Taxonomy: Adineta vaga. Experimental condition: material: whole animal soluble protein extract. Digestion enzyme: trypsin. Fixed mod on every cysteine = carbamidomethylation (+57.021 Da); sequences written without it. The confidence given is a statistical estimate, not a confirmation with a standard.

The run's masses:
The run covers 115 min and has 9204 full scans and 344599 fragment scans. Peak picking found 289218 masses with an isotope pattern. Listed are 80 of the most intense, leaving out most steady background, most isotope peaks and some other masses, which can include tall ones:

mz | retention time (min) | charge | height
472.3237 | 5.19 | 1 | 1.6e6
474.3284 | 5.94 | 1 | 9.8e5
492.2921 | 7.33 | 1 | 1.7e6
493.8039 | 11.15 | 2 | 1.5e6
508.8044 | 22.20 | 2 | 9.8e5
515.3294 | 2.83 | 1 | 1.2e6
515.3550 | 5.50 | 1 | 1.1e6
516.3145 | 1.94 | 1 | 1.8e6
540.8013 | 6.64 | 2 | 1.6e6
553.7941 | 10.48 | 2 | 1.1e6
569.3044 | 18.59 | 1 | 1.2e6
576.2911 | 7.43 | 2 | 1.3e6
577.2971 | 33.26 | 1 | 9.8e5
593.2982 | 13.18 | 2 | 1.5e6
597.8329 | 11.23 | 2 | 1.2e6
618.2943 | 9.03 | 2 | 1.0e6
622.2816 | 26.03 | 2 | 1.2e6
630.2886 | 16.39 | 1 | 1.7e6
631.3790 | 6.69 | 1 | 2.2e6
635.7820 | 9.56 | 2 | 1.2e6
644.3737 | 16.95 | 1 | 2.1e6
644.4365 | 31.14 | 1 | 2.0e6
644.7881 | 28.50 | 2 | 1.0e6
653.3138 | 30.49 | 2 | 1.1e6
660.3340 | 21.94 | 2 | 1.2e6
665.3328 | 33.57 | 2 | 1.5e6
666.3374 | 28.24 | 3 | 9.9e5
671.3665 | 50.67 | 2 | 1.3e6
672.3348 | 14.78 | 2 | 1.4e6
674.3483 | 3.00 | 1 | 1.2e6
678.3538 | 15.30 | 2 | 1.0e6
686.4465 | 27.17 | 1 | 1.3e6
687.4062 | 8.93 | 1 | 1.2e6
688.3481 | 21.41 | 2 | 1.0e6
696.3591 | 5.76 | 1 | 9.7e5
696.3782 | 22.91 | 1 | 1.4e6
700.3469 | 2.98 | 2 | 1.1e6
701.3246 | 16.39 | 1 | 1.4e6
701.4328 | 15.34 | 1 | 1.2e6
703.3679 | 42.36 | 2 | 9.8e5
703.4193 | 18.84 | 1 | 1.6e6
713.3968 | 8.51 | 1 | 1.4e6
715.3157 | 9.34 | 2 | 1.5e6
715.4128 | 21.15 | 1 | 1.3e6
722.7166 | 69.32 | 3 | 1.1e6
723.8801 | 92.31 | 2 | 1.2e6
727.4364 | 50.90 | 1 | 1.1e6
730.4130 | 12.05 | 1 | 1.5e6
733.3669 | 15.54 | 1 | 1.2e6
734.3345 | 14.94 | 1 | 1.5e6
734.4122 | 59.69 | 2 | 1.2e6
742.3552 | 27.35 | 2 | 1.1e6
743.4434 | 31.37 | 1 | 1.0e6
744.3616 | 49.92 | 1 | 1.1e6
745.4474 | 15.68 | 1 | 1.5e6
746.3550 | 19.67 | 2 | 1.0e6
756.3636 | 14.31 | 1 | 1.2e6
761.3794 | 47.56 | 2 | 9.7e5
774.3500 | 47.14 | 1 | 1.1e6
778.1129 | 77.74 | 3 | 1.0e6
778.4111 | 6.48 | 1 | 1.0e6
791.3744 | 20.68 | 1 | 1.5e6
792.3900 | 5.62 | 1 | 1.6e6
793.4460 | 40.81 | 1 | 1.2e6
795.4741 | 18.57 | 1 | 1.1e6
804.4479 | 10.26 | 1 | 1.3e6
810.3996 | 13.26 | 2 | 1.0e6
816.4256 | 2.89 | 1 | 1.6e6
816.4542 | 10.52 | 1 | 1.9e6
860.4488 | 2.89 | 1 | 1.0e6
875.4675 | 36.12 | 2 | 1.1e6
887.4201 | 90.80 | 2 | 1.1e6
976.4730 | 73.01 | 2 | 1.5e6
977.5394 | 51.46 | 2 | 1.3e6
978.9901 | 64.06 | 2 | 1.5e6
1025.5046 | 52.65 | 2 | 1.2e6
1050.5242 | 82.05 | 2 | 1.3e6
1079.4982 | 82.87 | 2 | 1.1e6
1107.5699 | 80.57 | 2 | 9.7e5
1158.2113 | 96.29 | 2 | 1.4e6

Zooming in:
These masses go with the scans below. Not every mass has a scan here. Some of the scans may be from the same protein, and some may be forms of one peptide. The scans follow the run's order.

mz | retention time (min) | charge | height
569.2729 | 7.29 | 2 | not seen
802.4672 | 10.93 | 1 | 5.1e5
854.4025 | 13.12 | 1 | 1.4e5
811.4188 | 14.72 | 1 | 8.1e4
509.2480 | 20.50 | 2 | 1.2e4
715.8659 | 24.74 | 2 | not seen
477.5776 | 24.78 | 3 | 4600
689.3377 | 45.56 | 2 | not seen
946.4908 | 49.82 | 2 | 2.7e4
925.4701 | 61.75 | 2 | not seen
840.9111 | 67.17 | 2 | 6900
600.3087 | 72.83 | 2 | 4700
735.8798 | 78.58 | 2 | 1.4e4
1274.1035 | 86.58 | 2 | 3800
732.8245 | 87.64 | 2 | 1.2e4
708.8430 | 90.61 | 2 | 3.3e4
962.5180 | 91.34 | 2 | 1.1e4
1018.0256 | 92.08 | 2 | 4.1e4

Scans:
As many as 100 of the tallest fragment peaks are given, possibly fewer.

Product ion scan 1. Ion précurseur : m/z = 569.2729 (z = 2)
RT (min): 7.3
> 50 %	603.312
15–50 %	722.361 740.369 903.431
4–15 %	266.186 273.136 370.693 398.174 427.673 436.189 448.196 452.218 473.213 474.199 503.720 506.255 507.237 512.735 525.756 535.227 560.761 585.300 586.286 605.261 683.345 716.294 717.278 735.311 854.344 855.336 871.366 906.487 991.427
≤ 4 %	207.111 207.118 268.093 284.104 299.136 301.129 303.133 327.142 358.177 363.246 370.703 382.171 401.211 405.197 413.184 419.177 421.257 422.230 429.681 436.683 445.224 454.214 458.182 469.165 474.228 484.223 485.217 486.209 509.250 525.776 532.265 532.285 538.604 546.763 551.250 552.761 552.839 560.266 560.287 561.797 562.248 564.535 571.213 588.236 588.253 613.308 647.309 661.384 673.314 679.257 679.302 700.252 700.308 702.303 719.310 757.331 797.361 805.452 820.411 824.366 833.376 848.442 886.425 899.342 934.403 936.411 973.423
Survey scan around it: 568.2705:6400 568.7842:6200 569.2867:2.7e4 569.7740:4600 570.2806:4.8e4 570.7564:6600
Matched peaks: y5 = 506.255, y6 = 603.312, y7 = 740.369, y7 2+ = 370.693, y8 = 903.431, y8 2+ = 452.218, y9 2+ = 525.756, b3 = 398.174, b4 = 535.227, b6 = 719.310, b8 = 934.403, b9 = 991.427, y4-H2O = 401.211, y6-H2O = 585.300, y6-NH3 = 586.286, y7-H2O = 722.361, b9-H2O = 973.423, a2 = 207.111, a4 = 507.237, p-H2O 2+ = 560.266, p-NH3 2+ = 560.761, internal-YH-CO = 273.136, internal-PSN = 299.136, internal-YH = 301.129, internal-FYH = 448.196, internal-YHPS = 485.217
Match: SFYHPSNTGK
Match probability: 0.99
From: Proteasome activator complex subunit 4 (EDS130_LOCUS6223, A0A813UFQ1, Adineta ricciae)

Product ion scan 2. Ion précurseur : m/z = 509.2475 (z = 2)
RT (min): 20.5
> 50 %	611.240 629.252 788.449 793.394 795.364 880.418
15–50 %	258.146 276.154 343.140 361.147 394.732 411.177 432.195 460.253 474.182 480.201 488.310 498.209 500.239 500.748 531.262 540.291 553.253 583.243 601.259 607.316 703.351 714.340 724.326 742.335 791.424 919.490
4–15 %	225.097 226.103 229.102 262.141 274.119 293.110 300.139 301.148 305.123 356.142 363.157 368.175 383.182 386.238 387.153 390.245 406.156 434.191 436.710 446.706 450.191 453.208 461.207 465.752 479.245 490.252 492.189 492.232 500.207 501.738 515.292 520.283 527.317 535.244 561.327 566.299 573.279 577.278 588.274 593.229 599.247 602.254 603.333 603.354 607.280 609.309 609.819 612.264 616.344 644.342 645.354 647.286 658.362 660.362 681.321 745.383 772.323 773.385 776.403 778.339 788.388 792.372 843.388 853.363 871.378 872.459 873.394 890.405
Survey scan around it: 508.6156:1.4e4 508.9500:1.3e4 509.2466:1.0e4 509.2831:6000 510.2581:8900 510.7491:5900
Matched peaks: y2 = 276.154, y4 = 520.283, y5 = 607.316, y6 = 793.394, y7 = 880.418, b2 = 225.097, b3 = 411.177, b4 = 498.209, b5 = 629.252, b6 = 742.335, b7 = 871.378, y2-H2O = 258.146, y7-NH3 2+ = 432.195, b4-H2O = 480.201, b5-H2O = 611.240, b6-H2O = 724.326, b7-H2O = 853.363, a3 = 383.182, a5 = 601.259, a6 = 714.340, a7 = 843.388, p-H2O 2+ = 500.239, internal-SMIE = 461.207, internal-SWSM = 492.189
Match: HSWSMIEK
Match probability: 0.99
From: Proteasome activator complex subunit 4 (EDS130_LOCUS6223, A0A813UFQ1, Adineta ricciae)

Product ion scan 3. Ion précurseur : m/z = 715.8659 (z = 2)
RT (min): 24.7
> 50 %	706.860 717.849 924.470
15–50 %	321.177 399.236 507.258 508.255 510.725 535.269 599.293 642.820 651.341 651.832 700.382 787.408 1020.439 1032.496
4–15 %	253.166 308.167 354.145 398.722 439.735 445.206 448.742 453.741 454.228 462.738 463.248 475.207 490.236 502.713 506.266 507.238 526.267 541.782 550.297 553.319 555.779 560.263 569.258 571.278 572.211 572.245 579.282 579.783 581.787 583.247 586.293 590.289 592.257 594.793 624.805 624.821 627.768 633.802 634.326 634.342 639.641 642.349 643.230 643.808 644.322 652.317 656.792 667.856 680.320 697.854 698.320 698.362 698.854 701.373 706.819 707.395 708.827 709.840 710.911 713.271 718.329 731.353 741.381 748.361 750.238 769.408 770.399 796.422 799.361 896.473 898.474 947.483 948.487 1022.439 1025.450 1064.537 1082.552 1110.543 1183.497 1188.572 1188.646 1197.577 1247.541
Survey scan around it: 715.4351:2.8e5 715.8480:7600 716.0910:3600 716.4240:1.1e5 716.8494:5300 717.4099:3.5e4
Matched peaks: y3 = 321.177, y4 = 507.258, y5 = 644.322, y6 = 731.353, y9 = 1032.496, y10 = 1188.572, y10 2+ = 594.793, y11 2+ = 651.341, b3 = 399.236, b5 = 553.319, b6 = 700.382, b7 = 787.408, b8 = 924.470, b8 2+ = 462.738, b9 = 1110.543, b9 2+ = 555.779, b10 = 1197.577, b10 2+ = 599.293, b11 2+ = 642.820, y4-NH3 = 490.236, y10-NH3 2+ = 586.293, b7-H2O = 769.408, b8-H2O 2+ = 453.741, b8-NH3 2+ = 454.228, b10-H2O 2+ = 590.289, b11-H2O 2+ = 633.802, a8 = 896.473, a9 = 1082.552, p-H2O 2+ = 706.860
Match: ELRPGFSHWSSK
Match probability: 0.99
From: Proteasome activator complex subunit 4 (EDS130_LOCUS6223, A0A813UFQ1, Adineta ricciae)

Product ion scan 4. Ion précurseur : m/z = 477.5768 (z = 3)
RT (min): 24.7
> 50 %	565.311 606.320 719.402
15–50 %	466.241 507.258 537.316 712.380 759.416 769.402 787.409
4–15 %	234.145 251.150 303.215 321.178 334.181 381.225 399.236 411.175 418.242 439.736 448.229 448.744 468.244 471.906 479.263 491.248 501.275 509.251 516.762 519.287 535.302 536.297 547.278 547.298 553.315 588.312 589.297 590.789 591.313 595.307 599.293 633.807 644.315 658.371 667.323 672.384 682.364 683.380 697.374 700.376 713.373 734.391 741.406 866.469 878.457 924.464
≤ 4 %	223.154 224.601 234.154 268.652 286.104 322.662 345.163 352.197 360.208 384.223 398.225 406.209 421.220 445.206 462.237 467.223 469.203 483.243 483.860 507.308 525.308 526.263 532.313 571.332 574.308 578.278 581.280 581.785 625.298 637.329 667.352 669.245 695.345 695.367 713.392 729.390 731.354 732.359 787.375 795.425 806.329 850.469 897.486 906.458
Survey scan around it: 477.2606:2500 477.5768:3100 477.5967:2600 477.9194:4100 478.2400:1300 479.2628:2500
The same neutral mass as scan 3, at another charge and at about the same time. Shared peaks include that scan's b6, b7, b8, b10 2+, y3, y4, y5 and y6.
Matched peaks: y2 = 234.145, y3 = 321.178, y4 = 507.258, y5 = 644.315, y5 2+ = 322.662, y6 = 731.354, b3 = 399.236, b5 = 553.315, b6 = 700.376, b7 = 787.409, b8 = 924.464, b10 2+ = 599.293, b3-H2O = 381.225, b4-NH3 = 479.263, b5-H2O = 535.302, b6-H2O = 682.364, b7-H2O = 769.402, b8-H2O = 906.458, b10-NH3 2+ = 590.789, b11-H2O 2+ = 633.807, a6 = 672.384, a7 = 759.416, p-NH3 3+ = 471.906, internal-SHW = 411.175
Match: ELRPGFSHWSSK
Match probability: 0.99
From: Proteasome activator complex subunit 4 (EDS130_LOCUS6223, A0A813UFQ1, Adineta ricciae)

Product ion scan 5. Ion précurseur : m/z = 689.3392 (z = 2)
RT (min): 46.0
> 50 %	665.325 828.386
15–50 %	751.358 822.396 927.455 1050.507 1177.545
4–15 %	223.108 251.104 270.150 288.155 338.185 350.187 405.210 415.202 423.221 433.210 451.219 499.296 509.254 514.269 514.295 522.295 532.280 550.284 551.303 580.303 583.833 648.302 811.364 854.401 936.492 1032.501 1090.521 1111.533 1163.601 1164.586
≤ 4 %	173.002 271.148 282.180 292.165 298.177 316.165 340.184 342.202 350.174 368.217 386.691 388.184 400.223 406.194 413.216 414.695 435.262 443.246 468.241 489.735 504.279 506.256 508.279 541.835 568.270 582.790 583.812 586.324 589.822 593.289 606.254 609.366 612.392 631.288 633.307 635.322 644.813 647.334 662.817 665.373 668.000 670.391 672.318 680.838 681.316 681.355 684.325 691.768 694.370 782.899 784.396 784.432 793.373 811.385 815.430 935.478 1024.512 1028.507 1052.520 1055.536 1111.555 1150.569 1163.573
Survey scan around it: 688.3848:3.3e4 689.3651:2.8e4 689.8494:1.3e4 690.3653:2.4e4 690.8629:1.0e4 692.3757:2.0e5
Matched peaks: y2 = 338.185, y4 = 568.270, y5 = 665.325, y6 = 828.386, y6 2+ = 414.695, y7 = 927.455, y8 = 1090.521, y9 = 1177.545, b3 = 288.155, b4 = 451.219, b5 = 550.284, y5-NH3 = 648.302, y6-NH3 = 811.364, b4-H2O = 433.210, b5-H2O = 532.280, a4 = 423.221, a5 = 522.295, internal-SY-CO = 223.108, internal-SY = 251.104
Match: SLSYVYPTEYR
Match probability: 0.99
From: Proteasome activator complex subunit 4 (EDS130_LOCUS6223, A0A813UFQ1, Adineta ricciae)

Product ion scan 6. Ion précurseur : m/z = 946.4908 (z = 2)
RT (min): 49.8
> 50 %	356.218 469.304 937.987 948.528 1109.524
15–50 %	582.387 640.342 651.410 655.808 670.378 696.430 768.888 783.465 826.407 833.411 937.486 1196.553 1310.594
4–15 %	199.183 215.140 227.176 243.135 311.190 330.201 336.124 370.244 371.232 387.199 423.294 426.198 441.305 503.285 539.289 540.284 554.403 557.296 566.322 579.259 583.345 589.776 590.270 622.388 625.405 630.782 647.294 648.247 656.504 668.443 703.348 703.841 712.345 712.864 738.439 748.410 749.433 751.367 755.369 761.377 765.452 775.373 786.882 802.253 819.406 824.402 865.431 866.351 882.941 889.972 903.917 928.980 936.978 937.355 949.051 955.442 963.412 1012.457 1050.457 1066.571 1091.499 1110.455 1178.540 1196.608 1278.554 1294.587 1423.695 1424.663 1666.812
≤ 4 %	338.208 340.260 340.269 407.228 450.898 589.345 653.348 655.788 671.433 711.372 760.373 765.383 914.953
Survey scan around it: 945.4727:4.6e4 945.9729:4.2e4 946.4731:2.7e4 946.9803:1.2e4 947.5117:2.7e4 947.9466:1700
Matched peaks: y4 = 503.285, y5 = 640.342, y6 = 755.369, y7 = 826.407, y8 = 955.442, y9 = 1012.457, y10 = 1109.524, y11 = 1196.553, y12 = 1310.594, y12 2+ = 655.808, y13 = 1423.695, y13 2+ = 712.345, y14 2+ = 768.888, y15 2+ = 833.411, b2 = 227.176, b3 = 356.218, b4 = 469.304, b5 = 582.387, b6 = 696.430, b7 = 783.465, b10 = 1066.571, y3-H2O = 370.244, y3-NH3 = 371.232, y10-H2O = 1091.499, y11-H2O = 1178.540, y11-H2O 2+ = 589.776, y11-NH3 2+ = 590.270, y12-NH3 2+ = 647.294, y13-H2O 2+ = 703.348, y13-NH3 2+ = 703.841, y14-NH3 2+ = 760.373, y15-H2O 2+ = 824.402, b3-H2O = 338.208, b7-H2O = 765.452, a2 = 199.183, a4 = 441.305, p-H2O 2+ = 937.486, p-NH3 2+ = 937.987, internal-IE-CO = 215.140, internal-IE = 243.135
Match: IIELLNSPGEADHDQIK
Match probability: 0.65
Next best: ILELLNSPGEADHDQIK, 0.35
These differ only by I and L, which have the same mass.
From: Proteasome activator complex subunit 4 (EDS130_LOCUS6223, A0A813UFQ1, Adineta ricciae)

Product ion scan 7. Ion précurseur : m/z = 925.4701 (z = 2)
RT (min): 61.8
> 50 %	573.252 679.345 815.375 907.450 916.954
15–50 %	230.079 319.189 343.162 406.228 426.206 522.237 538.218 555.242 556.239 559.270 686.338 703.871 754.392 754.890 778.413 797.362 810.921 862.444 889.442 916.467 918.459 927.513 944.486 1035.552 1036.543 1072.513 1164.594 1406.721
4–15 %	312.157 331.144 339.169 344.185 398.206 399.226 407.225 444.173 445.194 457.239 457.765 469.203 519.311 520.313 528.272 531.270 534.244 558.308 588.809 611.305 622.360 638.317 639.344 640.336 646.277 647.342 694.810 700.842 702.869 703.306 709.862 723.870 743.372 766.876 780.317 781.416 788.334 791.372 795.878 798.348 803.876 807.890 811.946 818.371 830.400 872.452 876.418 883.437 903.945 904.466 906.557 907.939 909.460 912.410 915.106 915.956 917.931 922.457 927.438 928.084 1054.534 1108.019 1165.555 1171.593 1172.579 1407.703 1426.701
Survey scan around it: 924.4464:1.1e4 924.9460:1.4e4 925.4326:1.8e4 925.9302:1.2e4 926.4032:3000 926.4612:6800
Matched peaks: y4 = 406.228, y5 = 519.311, y6 = 679.345, y7 = 778.413, y8 = 907.450, y9 = 1035.552, y10 = 1164.594, y11 2+ = 639.344, y12 = 1406.721, y12 2+ = 703.871, y13 2+ = 754.392, y14 2+ = 810.921, b2 = 230.079, b3 = 343.162, b5 = 573.252, b6 = 686.338, b7 = 815.375, b9 = 1072.513, b10 = 1171.593, y8-H2O = 889.442, b4-H2O = 426.206, b5-H2O = 555.242, b7-H2O = 797.362, b7-NH3 = 798.348, b12-H2O = 1426.701, b14-H2O 2+ = 807.890, p-H2O 2+ = 916.467, p-NH3 2+ = 916.954, internal-LTE = 344.185, y13 2+ isotope = 754.890
Match: NDLTEIEKEVCLSTAK
Match probability: 0.99
From: Proteasome activator complex subunit 4 (EDS130_LOCUS6223, A0A813UFQ1, Adineta ricciae)

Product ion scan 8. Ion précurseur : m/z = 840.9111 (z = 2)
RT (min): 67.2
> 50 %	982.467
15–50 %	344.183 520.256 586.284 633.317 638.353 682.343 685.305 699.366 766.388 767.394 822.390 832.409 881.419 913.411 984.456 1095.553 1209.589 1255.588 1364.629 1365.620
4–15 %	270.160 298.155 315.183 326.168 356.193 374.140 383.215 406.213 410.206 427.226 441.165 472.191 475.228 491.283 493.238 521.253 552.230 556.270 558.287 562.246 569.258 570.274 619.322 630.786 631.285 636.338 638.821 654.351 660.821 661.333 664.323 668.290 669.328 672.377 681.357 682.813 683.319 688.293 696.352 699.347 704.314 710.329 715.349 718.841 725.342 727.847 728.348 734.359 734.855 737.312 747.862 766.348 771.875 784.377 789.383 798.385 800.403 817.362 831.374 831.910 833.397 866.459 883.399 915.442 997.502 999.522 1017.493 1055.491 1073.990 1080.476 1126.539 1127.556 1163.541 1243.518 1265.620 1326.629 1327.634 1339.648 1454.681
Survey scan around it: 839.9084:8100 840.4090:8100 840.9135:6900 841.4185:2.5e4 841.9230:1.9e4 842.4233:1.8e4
Matched peaks: y3 = 406.213, y4 = 520.256, y5 = 619.322, y6 = 766.388, y7 = 881.419, y8 = 982.467, y9 = 1095.553, y10 = 1209.589, y11 2+ = 669.328, y13 2+ = 784.377, b3 = 344.183, b5 = 586.284, b6 = 699.366, b8 = 915.442, y11-NH3 2+ = 660.821, y12-NH3 2+ = 725.342, b3-H2O = 326.168, b5-NH3 = 569.258, b6-H2O = 681.357, b6-NH3 = 682.343, a5 = 558.287, p-H2O 2+ = 831.910, p-NH3 2+ = 832.409
Match: LTEQNITDFVNCVK
Match probability: 0.90
From: Proteasome activator complex subunit 4 (EDS130_LOCUS6223, A0A813UFQ1, Adineta ricciae)
Another precursor seems to contribute: NIQAEEMVEFSSGLK, charge 2, m/z 841.41; its peaks: b3 = 356.193, y5 = 491.283, b5 = 556.270, y6 = 638.353, y7 = 767.394, y8 = 866.459, y9 = 997.502, y10 = 1126.539, y11 = 1255.588, y12 = 1326.629, y13 = 1454.681

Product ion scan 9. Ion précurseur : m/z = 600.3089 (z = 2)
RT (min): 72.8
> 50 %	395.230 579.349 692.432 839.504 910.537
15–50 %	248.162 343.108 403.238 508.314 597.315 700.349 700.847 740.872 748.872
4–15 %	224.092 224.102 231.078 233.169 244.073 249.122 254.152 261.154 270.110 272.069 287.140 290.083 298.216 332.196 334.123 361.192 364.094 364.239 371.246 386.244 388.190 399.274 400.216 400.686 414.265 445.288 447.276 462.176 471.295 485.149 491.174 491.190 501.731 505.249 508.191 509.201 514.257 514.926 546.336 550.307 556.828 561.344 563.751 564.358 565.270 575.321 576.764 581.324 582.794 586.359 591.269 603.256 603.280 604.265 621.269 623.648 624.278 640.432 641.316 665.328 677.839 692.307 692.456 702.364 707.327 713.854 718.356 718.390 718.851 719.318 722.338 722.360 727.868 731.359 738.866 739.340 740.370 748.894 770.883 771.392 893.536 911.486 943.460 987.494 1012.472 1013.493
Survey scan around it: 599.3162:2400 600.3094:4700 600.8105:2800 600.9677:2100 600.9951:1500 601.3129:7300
Matched peaks: y2 = 248.162, y3 = 395.230, y4 = 508.314, y5 = 579.349, y6 = 692.432, y7 = 839.504, y8 = 910.537, b2 = 290.083, b4 = 508.191, b5 = 621.269, b6 = 692.307, y5-H2O = 561.344, b2-H2O = 272.069, b3-H2O = 343.108, b5-H2O = 603.256, internal-FT = 249.122, internal-IAI = 298.216, internal-AFI = 332.196, internal-AFIA = 403.238
Match: ECAFIAIFTK
Match probability: 0.99
From: Proteasome activator complex subunit 4 (EDS130_LOCUS6223, A0A813UFQ1, Adineta ricciae)

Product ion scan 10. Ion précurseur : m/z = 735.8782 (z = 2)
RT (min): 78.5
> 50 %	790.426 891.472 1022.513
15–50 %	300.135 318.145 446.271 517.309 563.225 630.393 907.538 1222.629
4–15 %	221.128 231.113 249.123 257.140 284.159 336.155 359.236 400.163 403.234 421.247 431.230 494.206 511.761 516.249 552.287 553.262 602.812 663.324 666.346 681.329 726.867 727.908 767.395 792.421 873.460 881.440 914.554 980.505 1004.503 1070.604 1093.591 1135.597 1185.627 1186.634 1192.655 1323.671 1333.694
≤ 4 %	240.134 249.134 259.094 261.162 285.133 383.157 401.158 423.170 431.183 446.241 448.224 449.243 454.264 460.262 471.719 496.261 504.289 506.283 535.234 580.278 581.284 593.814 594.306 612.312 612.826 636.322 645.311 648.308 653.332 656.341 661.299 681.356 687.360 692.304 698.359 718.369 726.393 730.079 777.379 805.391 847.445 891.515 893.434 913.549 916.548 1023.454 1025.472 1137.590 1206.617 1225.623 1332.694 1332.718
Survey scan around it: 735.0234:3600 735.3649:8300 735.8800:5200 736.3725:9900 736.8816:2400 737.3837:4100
Matched peaks: y3 = 359.236, y4 = 446.271, y5 = 517.309, y6 = 630.393, y7 = 790.426, y8 = 891.472, y8 2+ = 446.241, y9 = 1022.513, y9 2+ = 511.761, y10 = 1135.597, y11 = 1222.629, y12 = 1323.671, b2 = 249.123, b3 = 336.155, b4 = 449.243, b5 = 580.278, b6 = 681.329, b9 = 1025.472, y8-H2O = 873.460, y9-H2O = 1004.503, y11-H2O 2+ = 602.812, y12-H2O 2+ = 653.332, b2-H2O = 231.113, b3-H2O = 318.145, b4-H2O = 431.230, b6-H2O = 663.324, a2 = 221.128, a4 = 421.247, a5 = 552.287, p-H2O 2+ = 726.867
Match: FTSIMTCLASVAR(me)
Match probability: 0.85
From: Proteasome activator complex subunit 4 (EDS130_LOCUS6223, A0A813UFQ1, Adineta ricciae)

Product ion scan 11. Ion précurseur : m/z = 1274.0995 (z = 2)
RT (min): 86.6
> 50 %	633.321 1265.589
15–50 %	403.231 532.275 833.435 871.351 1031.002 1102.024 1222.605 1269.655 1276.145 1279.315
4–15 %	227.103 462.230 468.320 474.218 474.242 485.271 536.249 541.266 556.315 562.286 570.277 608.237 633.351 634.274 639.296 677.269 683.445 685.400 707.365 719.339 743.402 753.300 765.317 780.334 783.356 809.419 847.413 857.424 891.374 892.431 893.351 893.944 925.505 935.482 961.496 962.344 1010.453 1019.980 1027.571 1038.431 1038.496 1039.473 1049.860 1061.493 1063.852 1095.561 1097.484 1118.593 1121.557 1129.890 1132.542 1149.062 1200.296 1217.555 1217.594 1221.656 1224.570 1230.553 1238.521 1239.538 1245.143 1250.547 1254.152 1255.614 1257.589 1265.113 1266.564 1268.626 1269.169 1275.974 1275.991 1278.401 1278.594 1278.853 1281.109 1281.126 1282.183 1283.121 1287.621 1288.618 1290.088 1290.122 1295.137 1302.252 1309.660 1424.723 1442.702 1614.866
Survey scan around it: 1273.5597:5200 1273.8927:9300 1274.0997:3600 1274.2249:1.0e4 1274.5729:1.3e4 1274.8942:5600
Matched peaks: y4 = 532.275, y5 = 633.321, y7 = 833.435, y8 = 961.496, y10 = 1222.605, y11 = 1309.660, b4 = 474.242, b5 = 634.274, b7 = 891.374, b8 = 1038.431, y19-H2O 2+ = 1149.062, a8 = 1010.453, p-H2O 2+ = 1265.113, p-NH3 2+ = 1265.589
Match: MTLQCEQFSLSNFQSLTEIDK(fo)
Match probability: 0.35
From: Proteasome activator complex subunit 4 (EDS130_LOCUS6223, A0A813UFQ1, Adineta ricciae), if the peptide is right

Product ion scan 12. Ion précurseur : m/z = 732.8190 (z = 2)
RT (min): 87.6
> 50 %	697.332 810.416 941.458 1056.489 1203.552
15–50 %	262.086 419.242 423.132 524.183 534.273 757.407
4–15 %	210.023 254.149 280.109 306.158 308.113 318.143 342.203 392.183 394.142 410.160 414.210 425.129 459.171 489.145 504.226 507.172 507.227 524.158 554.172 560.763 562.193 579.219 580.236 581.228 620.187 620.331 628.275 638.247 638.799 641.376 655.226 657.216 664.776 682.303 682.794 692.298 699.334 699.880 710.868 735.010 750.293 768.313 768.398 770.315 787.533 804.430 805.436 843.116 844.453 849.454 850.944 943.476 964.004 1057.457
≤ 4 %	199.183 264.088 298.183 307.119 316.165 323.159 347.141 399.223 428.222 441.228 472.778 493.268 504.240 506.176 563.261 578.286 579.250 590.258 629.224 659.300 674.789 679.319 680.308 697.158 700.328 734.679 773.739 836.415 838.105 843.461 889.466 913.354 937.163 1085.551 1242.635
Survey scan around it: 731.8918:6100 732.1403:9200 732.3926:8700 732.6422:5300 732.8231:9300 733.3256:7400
Matched peaks: y2 = 306.158, y3 = 419.242, y4 = 534.273, y5 = 697.332, y6 = 810.416, y7 = 941.458, y8 = 1056.489, y9 = 1203.552, y10 2+ = 682.303, b2 = 262.086, b4 = 524.183, b5 = 655.226, b6 = 768.313, y5-H2O = 679.319, y5-NH3 = 680.308, b4-H2O = 506.176, b6-H2O = 750.293, b7-H2O = 913.354, internal-LYD = 392.183, internal-FDM = 394.142, internal-CFD = 423.132, internal-FDML = 507.227, internal-CFDM = 554.172
Match: TCFDMLYDLMR
Match probability: 0.99
From: Proteasome activator complex subunit 4 (EDS130_LOCUS6223, A0A813UFQ1, Adineta ricciae)

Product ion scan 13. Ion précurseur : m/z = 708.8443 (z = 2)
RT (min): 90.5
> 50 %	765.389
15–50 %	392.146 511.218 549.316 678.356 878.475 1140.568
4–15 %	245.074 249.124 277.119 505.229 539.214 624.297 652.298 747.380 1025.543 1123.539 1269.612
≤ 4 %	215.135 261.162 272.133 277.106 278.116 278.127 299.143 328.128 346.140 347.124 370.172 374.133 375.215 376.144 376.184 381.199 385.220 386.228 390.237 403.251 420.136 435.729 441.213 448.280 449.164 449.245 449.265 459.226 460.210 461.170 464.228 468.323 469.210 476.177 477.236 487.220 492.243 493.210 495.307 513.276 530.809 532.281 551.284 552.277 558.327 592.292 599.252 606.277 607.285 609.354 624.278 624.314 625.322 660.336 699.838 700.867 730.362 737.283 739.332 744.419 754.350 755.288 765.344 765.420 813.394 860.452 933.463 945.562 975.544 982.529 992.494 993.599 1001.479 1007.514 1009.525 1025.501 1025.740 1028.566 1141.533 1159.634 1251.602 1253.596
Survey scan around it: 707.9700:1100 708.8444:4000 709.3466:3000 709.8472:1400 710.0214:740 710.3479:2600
Matched peaks: y4 = 549.316, y5 = 678.356, y6 = 765.389, y7 = 878.475, y8 = 1025.543, y8 2+ = 513.276, y9 = 1140.568, y10 = 1269.612, b2 = 277.119, b3 = 392.146, b4 = 539.214, b5 = 652.298, b6 = 739.332, y2-NH3 = 272.133, y3-NH3 = 385.220, y6-H2O = 747.380, y9-NH3 = 1123.539, y10-H2O = 1251.602, b3-H2O = 374.133, a2 = 249.124, a4 = 511.218, p-H2O 2+ = 699.838, internal-FI = 261.162, internal-FISE = 477.236, internal-EDFI = 505.229
Match: FEDFISEFLNR
Match probability: 0.99
From: Proteasome activator complex subunit 4 (EDS130_LOCUS6223, A0A813UFQ1, Adineta ricciae)

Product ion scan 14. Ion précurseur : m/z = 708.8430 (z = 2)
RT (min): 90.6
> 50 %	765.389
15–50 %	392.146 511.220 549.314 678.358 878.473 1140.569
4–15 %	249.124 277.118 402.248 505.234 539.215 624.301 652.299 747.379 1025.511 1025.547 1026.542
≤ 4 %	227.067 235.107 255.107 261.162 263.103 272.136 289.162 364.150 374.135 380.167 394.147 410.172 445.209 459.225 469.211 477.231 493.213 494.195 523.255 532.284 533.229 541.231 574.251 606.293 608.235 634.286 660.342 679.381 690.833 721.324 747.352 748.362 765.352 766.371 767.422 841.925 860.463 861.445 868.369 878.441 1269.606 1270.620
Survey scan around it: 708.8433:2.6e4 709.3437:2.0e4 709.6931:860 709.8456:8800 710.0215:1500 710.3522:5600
The same precursor as scan 13 and at about the same time. Recurring here: that scan's b5, y4, y5, y6, y7, y8, y9 and y10.
Matched peaks: y2 = 289.162, y3 = 402.248, y4 = 549.314, y5 = 678.358, y6 = 765.389, y7 = 878.473, y8 = 1025.547, y9 = 1140.569, y10 = 1269.606, b2 = 277.118, b3 = 392.146, b4 = 539.215, b5 = 652.299, b7 = 868.369, y2-NH3 = 272.136, y4-NH3 = 532.284, y5-H2O = 660.342, y6-H2O = 747.379, y6-NH3 = 748.362, y7-H2O = 860.463, y7-NH3 = 861.445, b3-H2O = 374.135, b5-H2O = 634.286, b6-H2O = 721.324, a2 = 249.124, a3 = 364.150, a4 = 511.220, a5 = 624.301, internal-DF-CO = 235.107, internal-FI = 261.162, internal-DF = 263.103, internal-FISE = 477.231, internal-EDFI = 505.234, y8 isotope = 1026.542, y10 isotope = 1270.620
Match: FEDFISEFLNR
Match probability: 0.99
From: Proteasome activator complex subunit 4 (EDS130_LOCUS6223, A0A813UFQ1, Adineta ricciae)

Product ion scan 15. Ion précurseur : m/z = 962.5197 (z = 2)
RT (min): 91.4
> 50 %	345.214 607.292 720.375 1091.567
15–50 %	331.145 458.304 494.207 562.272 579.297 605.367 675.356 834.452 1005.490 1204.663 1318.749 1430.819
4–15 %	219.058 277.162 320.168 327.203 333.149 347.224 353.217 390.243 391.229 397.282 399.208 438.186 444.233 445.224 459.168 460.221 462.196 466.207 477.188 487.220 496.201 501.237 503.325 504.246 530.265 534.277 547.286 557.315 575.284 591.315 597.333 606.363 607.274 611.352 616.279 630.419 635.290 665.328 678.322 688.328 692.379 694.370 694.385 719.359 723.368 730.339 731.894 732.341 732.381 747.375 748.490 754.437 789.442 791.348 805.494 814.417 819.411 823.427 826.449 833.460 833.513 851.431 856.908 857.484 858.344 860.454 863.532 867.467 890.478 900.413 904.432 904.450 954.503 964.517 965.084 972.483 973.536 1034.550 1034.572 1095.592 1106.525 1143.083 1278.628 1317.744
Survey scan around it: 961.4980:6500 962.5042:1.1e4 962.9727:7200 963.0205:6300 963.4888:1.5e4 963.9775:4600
Matched peaks: y3 = 345.214, y4 = 458.304, y5 = 605.367, y7 = 805.494, y9 = 1034.550, y10 = 1091.567, y11 = 1204.663, y12 = 1317.744, y13 = 1430.819, b3 = 331.145, b4 = 494.207, b5 = 607.292, b6 = 720.375, b7 = 833.460, b8 = 890.478, y3-H2O = 327.203, a5 = 579.297, a6 = 692.379, internal-LYI = 390.243, internal-ILLG = 397.282, internal-LYIL = 503.325
Match: GCLYILLGNDSIFIPTK
Match probability: 0.99
From: a variant or close relative of Proteasome activator complex subunit 4 (EDS130_LOCUS6223, A0A813UFQ1, Adineta ricciae)

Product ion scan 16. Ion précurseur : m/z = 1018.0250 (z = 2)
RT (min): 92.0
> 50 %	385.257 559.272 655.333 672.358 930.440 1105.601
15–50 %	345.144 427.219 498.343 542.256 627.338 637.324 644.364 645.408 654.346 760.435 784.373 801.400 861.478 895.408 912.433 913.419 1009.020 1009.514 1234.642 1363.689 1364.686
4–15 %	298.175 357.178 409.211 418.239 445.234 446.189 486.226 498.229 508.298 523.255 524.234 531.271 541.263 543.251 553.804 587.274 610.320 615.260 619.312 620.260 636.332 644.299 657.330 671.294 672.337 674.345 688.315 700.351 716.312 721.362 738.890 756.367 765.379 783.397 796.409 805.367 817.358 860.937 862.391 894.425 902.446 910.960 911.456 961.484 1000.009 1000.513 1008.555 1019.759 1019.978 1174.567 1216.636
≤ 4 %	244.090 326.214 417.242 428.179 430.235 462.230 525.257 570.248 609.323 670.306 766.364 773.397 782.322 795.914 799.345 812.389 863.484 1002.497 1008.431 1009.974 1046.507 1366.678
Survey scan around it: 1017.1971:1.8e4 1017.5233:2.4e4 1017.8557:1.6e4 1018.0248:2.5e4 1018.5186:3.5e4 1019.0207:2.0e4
Matched peaks: y3 = 385.257, y4 = 498.343, y5 = 645.408, y6 = 760.435, y7 = 861.478, y8 = 1008.555, y9 = 1105.601, y10 = 1234.642, y11 = 1363.689, y12 2+ = 738.890, y13 2+ = 795.914, y15 2+ = 910.960, y16 2+ = 961.484, b4 = 445.234, b5 = 559.272, b6 = 672.358, b7 = 801.400, b8 = 930.440, b10 = 1174.567, y10-H2O = 1216.636, y10-NH3 2+ = 609.323, y15-NH3 2+ = 902.446, b3-H2O = 298.175, b4-H2O = 427.219, b5-H2O = 541.263, b6-H2O = 654.346, b6-NH3 = 655.333, b7-H2O = 783.397, b7-NH3 = 784.373, b8-H2O = 912.433, b8-NH3 = 913.419, a6 = 644.364, p-H2O 2+ = 1009.020, p-NH3 2+ = 1009.514, internal-ENI = 357.178, internal-TTEN = 446.189, y13 2+ isotope = 796.409, y15 2+ isotope = 911.456, y11 isotope = 1364.686
Match: LTTENIEEPFTDFLPIR
Match probability: 0.99
From: a variant or close relative of Proteasome activator complex subunit 4 (EDS130_LOCUS6223, A0A813UFQ1, Adineta ricciae)

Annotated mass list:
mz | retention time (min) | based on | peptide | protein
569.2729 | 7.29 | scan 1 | SFYHPSNTGK | Proteasome activator complex subunit 4 (A0A813UFQ1)
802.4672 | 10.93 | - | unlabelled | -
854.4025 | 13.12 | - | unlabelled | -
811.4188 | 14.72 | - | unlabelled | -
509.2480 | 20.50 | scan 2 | HSWSMIEK | Proteasome activator complex subunit 4 (A0A813UFQ1)
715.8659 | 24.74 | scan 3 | ELRPGFSHWSSK | Proteasome activator complex subunit 4 (A0A813UFQ1)
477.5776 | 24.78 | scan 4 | ELRPGFSHWSSK | Proteasome activator complex subunit 4 (A0A813UFQ1)
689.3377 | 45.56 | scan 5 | SLSYVYPTEYR | Proteasome activator complex subunit 4 (A0A813UFQ1)
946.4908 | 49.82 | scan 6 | IIELLNSPGEADHDQIK (I or L uncertain) | Proteasome activator complex subunit 4 (A0A813UFQ1)
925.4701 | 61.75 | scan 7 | NDLTEIEKEVCLSTAK | Proteasome activator complex subunit 4 (A0A813UFQ1)
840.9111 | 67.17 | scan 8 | LTEQNITDFVNCVK | Proteasome activator complex subunit 4 (A0A813UFQ1)
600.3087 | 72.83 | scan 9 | ECAFIAIFTK | Proteasome activator complex subunit 4 (A0A813UFQ1)
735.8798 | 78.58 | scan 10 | FTSIMTCLASVAR(me) | Proteasome activator complex subunit 4 (A0A813UFQ1)
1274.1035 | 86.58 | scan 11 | MTLQCEQFSLSNFQSLTEIDK(fo) (only a guess) | Proteasome activator complex subunit 4 (A0A813UFQ1), if the peptide is right
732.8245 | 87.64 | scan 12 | TCFDMLYDLMR | Proteasome activator complex subunit 4 (A0A813UFQ1)
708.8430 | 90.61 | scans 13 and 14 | FEDFISEFLNR | Proteasome activator complex subunit 4 (A0A813UFQ1)
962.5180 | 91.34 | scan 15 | GCLYILLGNDSIFIPTK | a variant or close relative of Proteasome activator complex subunit 4 (A0A813UFQ1)
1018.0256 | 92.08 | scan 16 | LTTENIEEPFTDFLPIR | a variant or close relative of Proteasome activator complex subunit 4 (A0A813UFQ1)

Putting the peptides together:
- Scans 1, 2, 3, 4, 5, 6, 7, 8, 9, 10, 12, 13, 14, 15 and 16: 13 peptides of Proteasome activator complex subunit 4 (EDS130_LOCUS6223, A0A813UFQ1, Adineta ricciae) or of its close relatives. Scan 11 may belong here too.